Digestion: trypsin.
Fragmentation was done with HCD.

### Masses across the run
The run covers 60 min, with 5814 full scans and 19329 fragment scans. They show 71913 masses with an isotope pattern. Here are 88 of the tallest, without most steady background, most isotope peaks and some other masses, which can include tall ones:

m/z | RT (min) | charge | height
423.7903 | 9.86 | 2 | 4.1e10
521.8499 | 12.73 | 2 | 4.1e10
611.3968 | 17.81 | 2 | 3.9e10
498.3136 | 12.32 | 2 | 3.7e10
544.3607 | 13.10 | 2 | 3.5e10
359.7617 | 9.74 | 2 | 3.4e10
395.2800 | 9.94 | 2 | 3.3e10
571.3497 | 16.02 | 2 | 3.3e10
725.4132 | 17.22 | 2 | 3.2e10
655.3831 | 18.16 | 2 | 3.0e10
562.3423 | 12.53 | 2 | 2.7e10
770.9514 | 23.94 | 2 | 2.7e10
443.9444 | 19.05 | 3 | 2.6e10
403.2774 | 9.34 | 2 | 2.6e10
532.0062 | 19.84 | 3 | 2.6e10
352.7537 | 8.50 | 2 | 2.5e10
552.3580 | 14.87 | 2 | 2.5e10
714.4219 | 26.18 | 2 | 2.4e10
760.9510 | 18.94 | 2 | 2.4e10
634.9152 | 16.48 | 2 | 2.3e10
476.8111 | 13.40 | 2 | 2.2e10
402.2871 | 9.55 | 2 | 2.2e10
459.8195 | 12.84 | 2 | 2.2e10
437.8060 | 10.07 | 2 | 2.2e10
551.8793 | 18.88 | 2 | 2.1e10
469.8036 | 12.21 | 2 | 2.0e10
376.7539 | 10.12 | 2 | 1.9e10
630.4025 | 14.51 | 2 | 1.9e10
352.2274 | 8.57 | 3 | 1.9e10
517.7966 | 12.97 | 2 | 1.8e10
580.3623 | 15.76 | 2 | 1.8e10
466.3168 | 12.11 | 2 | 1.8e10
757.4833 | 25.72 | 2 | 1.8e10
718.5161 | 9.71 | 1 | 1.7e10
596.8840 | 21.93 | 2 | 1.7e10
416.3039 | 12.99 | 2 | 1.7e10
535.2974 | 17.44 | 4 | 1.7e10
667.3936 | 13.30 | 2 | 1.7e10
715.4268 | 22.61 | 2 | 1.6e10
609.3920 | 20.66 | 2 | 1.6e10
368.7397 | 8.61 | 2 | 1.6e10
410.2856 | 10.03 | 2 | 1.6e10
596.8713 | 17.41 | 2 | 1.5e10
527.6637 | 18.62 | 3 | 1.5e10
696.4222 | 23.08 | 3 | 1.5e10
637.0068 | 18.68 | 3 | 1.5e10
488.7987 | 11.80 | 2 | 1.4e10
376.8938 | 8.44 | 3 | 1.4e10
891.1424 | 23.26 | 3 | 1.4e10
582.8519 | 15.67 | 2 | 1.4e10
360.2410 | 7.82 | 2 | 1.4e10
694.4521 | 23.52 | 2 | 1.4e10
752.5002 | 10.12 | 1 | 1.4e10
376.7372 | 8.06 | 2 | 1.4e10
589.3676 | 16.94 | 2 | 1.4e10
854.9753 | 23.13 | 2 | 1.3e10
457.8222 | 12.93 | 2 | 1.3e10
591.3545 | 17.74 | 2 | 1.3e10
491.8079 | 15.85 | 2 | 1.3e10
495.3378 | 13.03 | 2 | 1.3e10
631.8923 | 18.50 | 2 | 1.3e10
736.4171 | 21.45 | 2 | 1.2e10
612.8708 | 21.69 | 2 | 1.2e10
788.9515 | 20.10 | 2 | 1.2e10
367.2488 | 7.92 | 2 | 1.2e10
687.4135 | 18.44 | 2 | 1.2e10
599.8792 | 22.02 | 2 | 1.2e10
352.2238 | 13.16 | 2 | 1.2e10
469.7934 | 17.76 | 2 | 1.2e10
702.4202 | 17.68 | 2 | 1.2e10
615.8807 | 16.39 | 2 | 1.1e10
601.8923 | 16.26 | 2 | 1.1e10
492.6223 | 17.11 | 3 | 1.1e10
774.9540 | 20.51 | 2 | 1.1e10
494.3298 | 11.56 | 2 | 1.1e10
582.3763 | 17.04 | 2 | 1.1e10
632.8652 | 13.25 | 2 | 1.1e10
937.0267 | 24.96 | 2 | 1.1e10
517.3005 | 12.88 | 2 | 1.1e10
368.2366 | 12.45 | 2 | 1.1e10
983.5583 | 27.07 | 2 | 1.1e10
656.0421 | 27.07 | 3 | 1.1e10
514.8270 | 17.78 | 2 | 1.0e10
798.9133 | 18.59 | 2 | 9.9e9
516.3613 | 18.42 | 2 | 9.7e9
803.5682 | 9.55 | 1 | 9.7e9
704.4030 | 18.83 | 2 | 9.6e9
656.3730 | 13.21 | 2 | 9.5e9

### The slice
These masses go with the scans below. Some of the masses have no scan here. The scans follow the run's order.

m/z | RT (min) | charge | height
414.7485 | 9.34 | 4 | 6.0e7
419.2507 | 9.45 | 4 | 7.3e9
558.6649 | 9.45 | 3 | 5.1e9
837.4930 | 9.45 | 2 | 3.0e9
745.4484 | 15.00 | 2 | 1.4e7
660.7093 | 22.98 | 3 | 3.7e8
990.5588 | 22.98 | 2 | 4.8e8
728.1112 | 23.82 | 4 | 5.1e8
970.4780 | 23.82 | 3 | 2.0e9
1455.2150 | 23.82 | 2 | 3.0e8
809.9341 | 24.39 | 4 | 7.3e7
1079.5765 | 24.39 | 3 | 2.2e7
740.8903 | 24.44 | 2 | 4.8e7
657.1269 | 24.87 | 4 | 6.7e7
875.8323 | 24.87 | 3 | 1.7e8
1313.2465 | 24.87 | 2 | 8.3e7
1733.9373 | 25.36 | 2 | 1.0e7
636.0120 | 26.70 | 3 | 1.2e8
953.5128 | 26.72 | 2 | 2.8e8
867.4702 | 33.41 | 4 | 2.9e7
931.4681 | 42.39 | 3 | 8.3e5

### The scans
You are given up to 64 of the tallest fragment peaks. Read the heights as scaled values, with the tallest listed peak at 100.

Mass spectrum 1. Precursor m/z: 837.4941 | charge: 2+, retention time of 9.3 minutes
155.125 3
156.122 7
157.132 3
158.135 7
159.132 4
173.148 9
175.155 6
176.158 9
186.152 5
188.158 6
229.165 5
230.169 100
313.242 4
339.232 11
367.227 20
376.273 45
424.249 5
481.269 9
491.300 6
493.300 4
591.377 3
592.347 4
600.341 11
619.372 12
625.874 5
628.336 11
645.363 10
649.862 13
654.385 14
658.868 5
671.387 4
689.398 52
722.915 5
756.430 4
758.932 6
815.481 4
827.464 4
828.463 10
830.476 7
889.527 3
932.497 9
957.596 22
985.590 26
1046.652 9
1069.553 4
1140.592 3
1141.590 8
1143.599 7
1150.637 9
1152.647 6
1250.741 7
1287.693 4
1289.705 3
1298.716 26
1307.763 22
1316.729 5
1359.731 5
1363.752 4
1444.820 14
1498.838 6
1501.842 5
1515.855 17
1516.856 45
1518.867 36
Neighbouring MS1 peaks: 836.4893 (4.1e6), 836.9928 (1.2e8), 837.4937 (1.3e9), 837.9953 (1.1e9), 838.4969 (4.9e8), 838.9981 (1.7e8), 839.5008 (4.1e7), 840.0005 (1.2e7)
Assigned peaks: 376.273 y1, 491.300 y2, 592.347 y3, 689.398 y4, 1046.652 y5, 1250.741 y7, 625.874 y7^2+, 1307.763 y8, 654.385 y8^2+, 367.227 b1, 424.249 b2, 481.269 b3, 628.336 b4, 985.590 b5, 493.300 b5^2+, 1298.716 b8, 649.862 b8^2+, 671.387 y4-18, 339.232 a1, 600.341 a4, 957.596 a5, 619.372 GGFK(+229.16) internal, 230.169 whole tag
Ranked matches:
- (+229.16)-HGGFK(+229.16)PTDK(+229.16) [99%]

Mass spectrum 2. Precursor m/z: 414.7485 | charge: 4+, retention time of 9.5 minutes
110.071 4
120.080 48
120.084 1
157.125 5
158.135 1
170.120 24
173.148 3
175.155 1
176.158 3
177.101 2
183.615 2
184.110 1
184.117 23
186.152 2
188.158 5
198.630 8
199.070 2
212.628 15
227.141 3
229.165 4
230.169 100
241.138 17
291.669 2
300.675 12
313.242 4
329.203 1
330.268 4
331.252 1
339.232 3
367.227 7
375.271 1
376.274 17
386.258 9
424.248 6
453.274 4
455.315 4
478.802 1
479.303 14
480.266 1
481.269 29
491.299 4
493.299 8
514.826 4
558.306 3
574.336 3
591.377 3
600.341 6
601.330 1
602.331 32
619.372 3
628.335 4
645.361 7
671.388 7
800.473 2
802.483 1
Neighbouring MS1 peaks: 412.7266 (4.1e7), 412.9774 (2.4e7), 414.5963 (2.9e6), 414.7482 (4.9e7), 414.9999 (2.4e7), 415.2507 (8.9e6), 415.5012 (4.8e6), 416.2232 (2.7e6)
Compared with scan 1, this peptide measures about 18.01 Da lighter. Recurring here: that scan's b1, b2, b3, b4, b5^2+, y1 and y2. Shifted by that mass: scan 1's y3 to 574.336, y4 to 671.388.
Assigned peaks: 376.274 y1, 491.299 y2, 574.336 y3, 671.388 y4, 514.826 y5^2+, 367.227 b1, 184.117 b1^2+, 424.248 b2, 212.628 b2^2+, 481.269 b3, 241.138 b3^2+, 628.335 b4, 493.299 b5^2+, 329.203 b5^3+, 339.232 a1, 453.274 a3, 600.341 a4, 199.070 T(-18.01)D internal, 455.315 K(+229.16)P internal, 619.372 GGFK(+229.16) internal, 110.071 imm H, 120.080 imm F, 230.169 whole tag
Ranked matches:
- (+229.16)-HGGFK(+229.16)PT(-18.01)DK(+229.16) [90%]

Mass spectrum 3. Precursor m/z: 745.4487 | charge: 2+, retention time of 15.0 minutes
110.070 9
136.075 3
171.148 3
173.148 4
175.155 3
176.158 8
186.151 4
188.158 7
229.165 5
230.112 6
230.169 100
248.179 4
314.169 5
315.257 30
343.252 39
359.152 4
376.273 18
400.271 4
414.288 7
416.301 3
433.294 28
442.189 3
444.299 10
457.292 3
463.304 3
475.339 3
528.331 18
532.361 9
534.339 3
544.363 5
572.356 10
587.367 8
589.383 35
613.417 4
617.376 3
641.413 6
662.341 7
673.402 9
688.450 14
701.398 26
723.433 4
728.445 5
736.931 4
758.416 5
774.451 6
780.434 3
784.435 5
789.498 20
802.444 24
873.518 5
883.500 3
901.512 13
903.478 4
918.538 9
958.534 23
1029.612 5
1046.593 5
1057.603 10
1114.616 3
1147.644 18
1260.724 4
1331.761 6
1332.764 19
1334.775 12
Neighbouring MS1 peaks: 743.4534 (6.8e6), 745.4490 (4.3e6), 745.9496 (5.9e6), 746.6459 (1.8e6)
Assigned peaks: 376.273 y1, 433.294 y2, 532.361 y3, 589.383 y4, 688.450 y5, 789.498 y6, 918.538 y7, 1046.593 y8, 1147.644 y9, 343.252 b1, 444.299 b2, 572.356 b3, 701.398 b4, 802.444 b5, 901.512 b6, 958.534 b7, 1057.603 b8, 1114.616 b9, 784.435 b5-18, 883.500 b6-18, 315.257 a1, 416.301 a2, 544.363 a3, 673.402 a4, 774.451 a5, 873.518 a6, 1029.612 a8, 736.931 precursor-17^2+, 230.112 TQ internal, 359.152 TQE internal, 230.169 whole tag
Ranked matches:
- (+229.16)-ITQETVGVGK(+229.16) [99%]

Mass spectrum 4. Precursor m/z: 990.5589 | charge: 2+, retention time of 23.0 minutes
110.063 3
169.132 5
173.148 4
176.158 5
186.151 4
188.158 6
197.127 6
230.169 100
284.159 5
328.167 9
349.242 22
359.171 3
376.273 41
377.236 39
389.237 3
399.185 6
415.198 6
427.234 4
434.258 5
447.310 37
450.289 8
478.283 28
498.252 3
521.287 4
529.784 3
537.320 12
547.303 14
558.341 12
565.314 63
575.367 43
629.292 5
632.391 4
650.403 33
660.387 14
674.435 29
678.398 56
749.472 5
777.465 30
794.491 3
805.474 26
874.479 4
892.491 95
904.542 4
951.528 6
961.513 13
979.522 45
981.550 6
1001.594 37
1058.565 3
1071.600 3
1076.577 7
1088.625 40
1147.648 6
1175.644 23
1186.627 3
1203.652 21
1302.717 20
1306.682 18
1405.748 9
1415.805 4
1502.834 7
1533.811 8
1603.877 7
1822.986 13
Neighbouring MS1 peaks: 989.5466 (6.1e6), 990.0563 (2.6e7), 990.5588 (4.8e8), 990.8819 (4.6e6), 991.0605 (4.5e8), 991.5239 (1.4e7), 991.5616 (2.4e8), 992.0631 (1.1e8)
Assigned peaks: 376.273 y1, 447.310 y2, 575.367 y3, 674.435 y4, 805.474 y5, 904.542 y6, 1001.594 y7, 1088.625 y8, 1203.652 y9, 1302.717 y10, 1415.805 y11, 1502.834 y12, 1603.877 y13, 377.236 b1, 478.283 b2, 565.314 b3, 678.398 b4, 777.465 b5, 892.491 b6, 979.522 b7, 1076.577 b8, 1175.644 b9, 1306.682 b10, 1405.748 b11, 1533.811 b12, 558.341 y3-17, 1071.600 y8-17, 1186.627 y9-17, 547.303 b3-18, 660.387 b4-18, 874.479 b6-18, 961.513 b7-18, 1058.565 b8-18, 349.242 a1, 450.289 a2, 537.320 a3, 650.403 a4, 749.472 a5, 951.528 a7, 1147.648 a9, 981.550 precursor-18^2+, 169.132 PV-28 internal, 197.127 PV internal, 284.159 SPV internal, 328.167 PVM internal, 359.171 MVQ internal, 399.185 VDSP internal, 415.198 SPVM internal, 427.234 PVMV internal, 230.169 whole tag
Ranked matches:
- (+229.16)-FTSIVDSPVMVQAK(+229.16) [99%]

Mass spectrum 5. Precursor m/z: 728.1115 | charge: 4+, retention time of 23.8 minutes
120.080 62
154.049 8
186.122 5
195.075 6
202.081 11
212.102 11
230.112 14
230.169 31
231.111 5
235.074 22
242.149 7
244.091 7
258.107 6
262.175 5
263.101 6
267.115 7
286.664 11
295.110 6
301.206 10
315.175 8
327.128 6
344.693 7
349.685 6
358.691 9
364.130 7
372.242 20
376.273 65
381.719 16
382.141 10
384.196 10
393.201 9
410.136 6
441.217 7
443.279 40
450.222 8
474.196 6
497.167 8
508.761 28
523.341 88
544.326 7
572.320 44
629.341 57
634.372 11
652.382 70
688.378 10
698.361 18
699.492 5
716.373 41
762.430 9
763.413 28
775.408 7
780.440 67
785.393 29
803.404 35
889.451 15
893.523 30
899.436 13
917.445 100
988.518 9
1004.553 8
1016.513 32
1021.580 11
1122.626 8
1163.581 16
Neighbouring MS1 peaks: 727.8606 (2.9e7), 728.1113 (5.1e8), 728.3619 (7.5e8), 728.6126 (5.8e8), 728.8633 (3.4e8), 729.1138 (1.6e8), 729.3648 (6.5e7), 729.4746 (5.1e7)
Assigned peaks: 376.273 y1, 523.341 y2, 262.175 y2^2+, 652.382 y3, 780.440 y4, 893.523 y5, 1021.580 y6, 1122.626 y7, 301.206 b1, 372.242 b2, 443.279 b3, 572.320 b4, 629.341 b5, 716.373 b6, 803.404 b7, 917.445 b8, 1016.513 b9, 1163.581 b10, 634.372 y3-18, 762.430 y4-18, 763.413 y4-17, 381.719 y4-18^2+, 1004.553 y6-17, 698.361 b6-18, 785.393 b7-18, 899.436 b8-18, 544.326 a4, 688.378 a6, 775.408 a7, 889.451 a8, 988.518 a9, 202.081 SN internal, 212.102 QT-18 internal, 230.112 QT internal, 235.074 SM(+15.99) internal, 242.149 QI internal, 244.091 DQ internal, 258.107 QE internal, 263.101 FD internal, 267.115 M(+15.99)F-28 internal, 295.110 M(+15.99)F internal, 364.130 FSM(+15.99)-18 internal, 382.141 FSM(+15.99) internal, 410.136 M(+15.99)FD internal, 497.167 SM(+15.99)FD internal, 120.080 imm F, 230.169 whole tag
Ranked matches:
- (+229.16)-AAAEGSSNVFSM(+15.99)FDQTQIQEFK(+229.16) [99%]

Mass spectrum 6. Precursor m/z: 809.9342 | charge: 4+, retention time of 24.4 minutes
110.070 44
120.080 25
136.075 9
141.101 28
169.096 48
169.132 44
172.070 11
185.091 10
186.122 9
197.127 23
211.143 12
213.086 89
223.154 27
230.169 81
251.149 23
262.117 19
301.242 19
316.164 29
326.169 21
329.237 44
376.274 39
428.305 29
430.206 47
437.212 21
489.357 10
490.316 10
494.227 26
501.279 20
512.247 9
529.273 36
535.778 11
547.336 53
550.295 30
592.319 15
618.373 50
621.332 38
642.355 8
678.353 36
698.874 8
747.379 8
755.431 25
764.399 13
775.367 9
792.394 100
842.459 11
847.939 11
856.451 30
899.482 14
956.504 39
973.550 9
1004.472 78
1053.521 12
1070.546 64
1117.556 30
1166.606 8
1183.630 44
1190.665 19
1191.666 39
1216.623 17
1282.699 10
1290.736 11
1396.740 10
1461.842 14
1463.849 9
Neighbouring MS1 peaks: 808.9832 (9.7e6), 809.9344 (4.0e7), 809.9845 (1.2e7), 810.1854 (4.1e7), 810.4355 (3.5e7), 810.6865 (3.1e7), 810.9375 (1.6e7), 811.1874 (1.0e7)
Assigned peaks: 376.274 y1, 490.316 y2, 547.336 y3, 618.373 y4, 755.431 y5, 842.459 y6, 899.482 y7, 956.504 y8, 1070.546 y9, 535.778 y9^2+, 1183.630 y10, 592.319 y10^2+, 1282.699 y11, 1396.740 y12, 698.874 y12^2+, 856.451 y15^2+, 251.149 b2, 437.212 b4, 550.295 b5, 621.332 b6, 678.353 b7, 792.394 b8, 1004.472 b10, 1117.556 b11, 1216.623 b12, 1053.521 y9-17, 1166.606 y10-17, 847.939 y15-17^2+, 775.367 b8-17, 494.227 b10-17^2+, 223.154 a2, 764.399 a8, 141.101 PA-28 internal, 169.096 PA internal, 169.132 PV-28 internal, 172.070 GN internal, 185.091 PD-28 internal, 197.127 PV internal, 211.143 LP internal, 213.086 PD internal, 262.117 FN internal, 316.164 PAF internal, 326.169 PDL internal, 430.206 PAFN internal, 529.273 PAFNV internal, 642.355 PAFNVI internal, 110.070 imm H, 120.080 imm F, 230.169 whole tag
Ranked matches:
- HIADLAGNPDLVLPVPAFNVINGGSHAGNK(+229.16) [99%]

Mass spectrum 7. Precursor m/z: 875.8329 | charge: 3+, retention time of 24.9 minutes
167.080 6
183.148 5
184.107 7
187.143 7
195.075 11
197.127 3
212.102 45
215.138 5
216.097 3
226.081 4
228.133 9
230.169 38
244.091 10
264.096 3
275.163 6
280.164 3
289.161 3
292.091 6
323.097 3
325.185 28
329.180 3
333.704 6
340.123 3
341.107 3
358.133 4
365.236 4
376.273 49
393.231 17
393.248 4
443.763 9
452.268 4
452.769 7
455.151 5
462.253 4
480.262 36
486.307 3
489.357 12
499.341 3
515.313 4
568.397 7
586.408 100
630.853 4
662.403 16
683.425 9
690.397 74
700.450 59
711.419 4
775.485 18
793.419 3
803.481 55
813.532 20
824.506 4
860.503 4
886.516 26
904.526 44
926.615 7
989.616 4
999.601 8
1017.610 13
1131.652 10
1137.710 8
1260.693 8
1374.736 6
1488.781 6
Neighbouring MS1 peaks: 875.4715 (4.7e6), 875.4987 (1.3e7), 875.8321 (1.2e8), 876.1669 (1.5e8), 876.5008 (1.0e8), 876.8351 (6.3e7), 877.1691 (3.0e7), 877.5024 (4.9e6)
Assigned peaks: 376.273 y1, 489.357 y2, 586.408 y3, 700.450 y4, 813.532 y5, 926.615 y6, 1137.710 y8, 393.231 b1, 480.262 b2, 690.397 b4, 803.481 b5, 904.526 b6, 1017.610 b7, 1131.652 b8, 1260.693 b9, 1374.736 b10, 1488.781 b11, 568.397 y3-18, 683.425 y4-17, 462.253 b2-18, 886.516 b6-18, 999.601 b7-18, 365.236 a1, 452.268 a2, 662.403 a4, 775.485 a5, 989.616 a7, 184.107 NP-28 internal, 187.143 IT-28 internal, 197.127 IT-18 internal, 212.102 NP internal, 215.138 IT internal, 216.097 NE-28 internal, 226.081 NE-18 internal, 228.133 IN internal, 244.091 NE internal, 325.185 PNL internal, 329.180 TIN internal, 340.123 NEN-18 internal, 358.133 NEN internal, 230.169 whole tag
Ranked matches:
- (+229.16)-YSPLITINENNPNLINPIK(+229.16) [99%]

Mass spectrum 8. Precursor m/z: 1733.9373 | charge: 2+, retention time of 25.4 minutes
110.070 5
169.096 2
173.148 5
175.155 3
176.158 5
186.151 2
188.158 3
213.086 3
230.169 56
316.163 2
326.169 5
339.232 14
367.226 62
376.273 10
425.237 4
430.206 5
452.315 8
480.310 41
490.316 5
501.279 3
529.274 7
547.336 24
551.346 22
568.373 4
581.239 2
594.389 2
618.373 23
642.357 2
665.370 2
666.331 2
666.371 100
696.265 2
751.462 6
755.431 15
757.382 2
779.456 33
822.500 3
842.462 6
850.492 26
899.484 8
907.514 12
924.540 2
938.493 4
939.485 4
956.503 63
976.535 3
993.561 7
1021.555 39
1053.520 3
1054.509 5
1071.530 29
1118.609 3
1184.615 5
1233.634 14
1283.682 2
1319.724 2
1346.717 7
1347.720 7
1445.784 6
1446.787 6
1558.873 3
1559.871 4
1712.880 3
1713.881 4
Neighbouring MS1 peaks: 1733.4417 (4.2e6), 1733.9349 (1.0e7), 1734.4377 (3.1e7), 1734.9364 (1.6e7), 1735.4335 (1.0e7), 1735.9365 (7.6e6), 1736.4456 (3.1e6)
Compared with scan 6, the neutral mass is about 230.15 Da heavier. Shared peaks include scan 6's y1, y2, y3, y4, y5, y6, y7 and y8.
Assigned peaks: 376.273 y1, 490.316 y2, 547.336 y3, 618.373 y4, 755.431 y5, 842.462 y6, 899.484 y7, 956.503 y8, 1071.530 y9, 1184.615 y10, 1283.682 y11, 1712.880 y15, 367.226 b1, 480.310 b2, 551.346 b3, 666.371 b4, 779.456 b5, 850.492 b6, 907.514 b7, 1021.555 b8, 1118.609 b9, 1233.634 b10, 1346.717 b11, 1445.784 b12, 1558.873 b13, 938.493 y8-18, 939.485 y8-17, 1053.520 y9-18, 1054.509 y9-17, 1347.720 b25-18^2+, 339.232 a1, 452.315 a2, 751.462 a5, 822.500 a6, 993.561 a8, 169.096 PA internal, 213.086 PD internal, 316.163 PAF internal, 326.169 PDL internal, 425.237 PDLV internal, 430.206 PAFN internal, 529.274 PAFNV internal, 642.357 PAFNVI internal, 110.070 imm H, 230.169 whole tag, 1446.787 b12 isotope, 1559.871 b13 isotope, 1713.881 y15 isotope
Ranked matches:
- (+229.16)-HIADLAGNPDLVLPVPAFNVIN(+0.98)GGSHAGNK(+229.16) [99%]

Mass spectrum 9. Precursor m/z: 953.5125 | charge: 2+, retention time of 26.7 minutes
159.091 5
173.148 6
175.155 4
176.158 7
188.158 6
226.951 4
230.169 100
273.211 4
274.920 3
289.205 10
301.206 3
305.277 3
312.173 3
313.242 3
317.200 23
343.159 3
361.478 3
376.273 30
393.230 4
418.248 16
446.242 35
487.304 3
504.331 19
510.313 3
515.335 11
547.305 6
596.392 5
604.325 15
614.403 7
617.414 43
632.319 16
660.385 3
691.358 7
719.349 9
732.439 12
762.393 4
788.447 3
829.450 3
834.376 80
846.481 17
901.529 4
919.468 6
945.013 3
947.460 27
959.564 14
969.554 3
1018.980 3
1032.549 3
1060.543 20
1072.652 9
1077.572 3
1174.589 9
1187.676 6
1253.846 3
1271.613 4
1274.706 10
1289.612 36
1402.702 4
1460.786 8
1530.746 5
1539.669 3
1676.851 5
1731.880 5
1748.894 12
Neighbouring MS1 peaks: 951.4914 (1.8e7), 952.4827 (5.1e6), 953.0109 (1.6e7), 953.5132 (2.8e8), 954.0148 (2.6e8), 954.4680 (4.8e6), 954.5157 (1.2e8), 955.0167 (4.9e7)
Assigned peaks: 376.273 y1, 504.331 y2, 617.414 y3, 732.439 y4, 846.481 y5, 959.564 y6, 1072.652 y7, 1187.676 y8, 1274.706 y9, 1460.786 y10, 317.200 b1, 446.242 b2, 632.319 b3, 719.349 b4, 834.376 b5, 947.460 b6, 1060.543 b7, 1174.589 b8, 1289.612 b9, 1402.702 b10, 1530.746 b11, 487.304 y2-17, 829.450 y5-17, 1271.613 b9-18, 289.205 a1, 418.248 a2, 604.325 a3, 691.358 a4, 919.468 a6, 1032.549 a7, 343.159 LND internal, 159.091 imm W, 230.169 whole tag
Ranked matches:
- (+229.16)-SEWSDLLNDLQK(+229.16) [99%]

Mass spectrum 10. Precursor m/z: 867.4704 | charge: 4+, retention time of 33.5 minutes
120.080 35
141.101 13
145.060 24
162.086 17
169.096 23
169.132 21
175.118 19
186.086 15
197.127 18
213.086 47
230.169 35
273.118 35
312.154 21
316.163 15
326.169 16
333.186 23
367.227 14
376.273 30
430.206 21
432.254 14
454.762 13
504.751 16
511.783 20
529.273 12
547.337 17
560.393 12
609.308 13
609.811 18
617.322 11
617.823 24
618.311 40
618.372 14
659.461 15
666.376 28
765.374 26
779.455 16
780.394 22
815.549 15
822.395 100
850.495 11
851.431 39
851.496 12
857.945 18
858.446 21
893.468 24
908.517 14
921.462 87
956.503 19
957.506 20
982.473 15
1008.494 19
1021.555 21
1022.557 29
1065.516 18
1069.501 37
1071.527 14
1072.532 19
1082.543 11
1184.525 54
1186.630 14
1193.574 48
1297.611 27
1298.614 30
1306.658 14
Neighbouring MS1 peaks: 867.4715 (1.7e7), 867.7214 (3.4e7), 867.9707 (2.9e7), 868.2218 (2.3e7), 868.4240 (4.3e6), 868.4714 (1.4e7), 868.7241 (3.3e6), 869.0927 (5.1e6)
Same neutral mass as scan 8, in a different charge state, but 8 min later. The peaks in common include scan 8's b5, b6, b8, y1, y3, y4, y8 and y9.
Assigned peaks: 376.273 y1, 547.337 y3, 618.372 y4, 956.503 y8, 1071.527 y9, 367.227 b1, 666.376 b4, 779.455 b5, 850.495 b6, 1021.555 b8, 617.322 b10^2+, 120.080 imm F, 230.169 whole tag, 957.506 y8 isotope
Ranked matches:
- (+229.16)-HIADLAGNPDLVLPVPAFNVIN(+0.98)GGSHAGNK(+229.16) [85%]

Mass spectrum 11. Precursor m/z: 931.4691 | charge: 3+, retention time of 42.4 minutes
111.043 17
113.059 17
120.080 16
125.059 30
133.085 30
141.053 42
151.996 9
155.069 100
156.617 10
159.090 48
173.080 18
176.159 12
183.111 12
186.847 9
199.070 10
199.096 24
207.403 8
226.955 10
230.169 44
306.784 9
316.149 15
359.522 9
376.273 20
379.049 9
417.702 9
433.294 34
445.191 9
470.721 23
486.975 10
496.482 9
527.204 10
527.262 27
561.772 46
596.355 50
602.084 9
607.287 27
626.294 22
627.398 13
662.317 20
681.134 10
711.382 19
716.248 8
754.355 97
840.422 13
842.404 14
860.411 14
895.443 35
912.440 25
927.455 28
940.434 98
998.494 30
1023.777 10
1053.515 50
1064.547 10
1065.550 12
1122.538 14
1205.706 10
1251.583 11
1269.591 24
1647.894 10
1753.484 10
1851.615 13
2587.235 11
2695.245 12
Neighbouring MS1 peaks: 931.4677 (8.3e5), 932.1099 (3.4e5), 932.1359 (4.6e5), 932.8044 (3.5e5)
Assigned peaks: 376.273 y1, 433.294 y2, 596.355 y3, 711.382 y4, 840.422 y5, 927.455 y6, 998.494 y7, 607.287 b3, 754.355 b4, 940.434 b5, 1053.515 b6, 1269.591 b8, 1122.538 b7-18, 1251.583 b8-18, 912.440 a5, 316.149 SEV internal, 445.191 SEVE internal, 120.080 imm F, 159.090 imm W, 230.169 whole tag
Ranked matches:
- (+229.16)-DFDFWLSEVEALLASEDYGK(+229.16) [99%]

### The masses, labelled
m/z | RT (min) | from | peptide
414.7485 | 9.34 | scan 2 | (+229.16)-HGGFK(+229.16)PT(-18.01)DK(+229.16)
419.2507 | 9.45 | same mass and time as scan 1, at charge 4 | (+229.16)-HGGFK(+229.16)PTDK(+229.16)
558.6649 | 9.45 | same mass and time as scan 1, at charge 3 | (+229.16)-HGGFK(+229.16)PTDK(+229.16)
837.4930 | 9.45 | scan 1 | (+229.16)-HGGFK(+229.16)PTDK(+229.16)
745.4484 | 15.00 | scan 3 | (+229.16)-ITQETVGVGK(+229.16)
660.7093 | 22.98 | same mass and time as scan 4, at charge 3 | (+229.16)-FTSIVDSPVMVQAK(+229.16)
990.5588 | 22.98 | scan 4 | (+229.16)-FTSIVDSPVMVQAK(+229.16)
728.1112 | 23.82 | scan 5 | (+229.16)-AAAEGSSNVFSM(+15.99)FDQTQIQEFK(+229.16)
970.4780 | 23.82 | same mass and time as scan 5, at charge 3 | (+229.16)-AAAEGSSNVFSM(+15.99)FDQTQIQEFK(+229.16)
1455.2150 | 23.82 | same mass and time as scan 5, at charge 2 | (+229.16)-AAAEGSSNVFSM(+15.99)FDQTQIQEFK(+229.16)
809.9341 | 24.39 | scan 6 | HIADLAGNPDLVLPVPAFNVINGGSHAGNK(+229.16)
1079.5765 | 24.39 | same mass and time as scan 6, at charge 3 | HIADLAGNPDLVLPVPAFNVINGGSHAGNK(+229.16)
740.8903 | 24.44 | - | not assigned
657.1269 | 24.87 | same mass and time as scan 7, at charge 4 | (+229.16)-YSPLITINENNPNLINPIK(+229.16)
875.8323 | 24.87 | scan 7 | (+229.16)-YSPLITINENNPNLINPIK(+229.16)
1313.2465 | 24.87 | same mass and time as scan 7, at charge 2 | (+229.16)-YSPLITINENNPNLINPIK(+229.16)
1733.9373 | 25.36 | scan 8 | (+229.16)-HIADLAGNPDLVLPVPAFNVIN(+0.98)GGSHAGNK(+229.16)
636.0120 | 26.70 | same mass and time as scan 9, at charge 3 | (+229.16)-SEWSDLLNDLQK(+229.16)
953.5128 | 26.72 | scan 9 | (+229.16)-SEWSDLLNDLQK(+229.16)
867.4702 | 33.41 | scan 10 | (+229.16)-HIADLAGNPDLVLPVPAFNVIN(+0.98)GGSHAGNK(+229.16)
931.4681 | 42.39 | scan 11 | (+229.16)-DFDFWLSEVEALLASEDYGK(+229.16)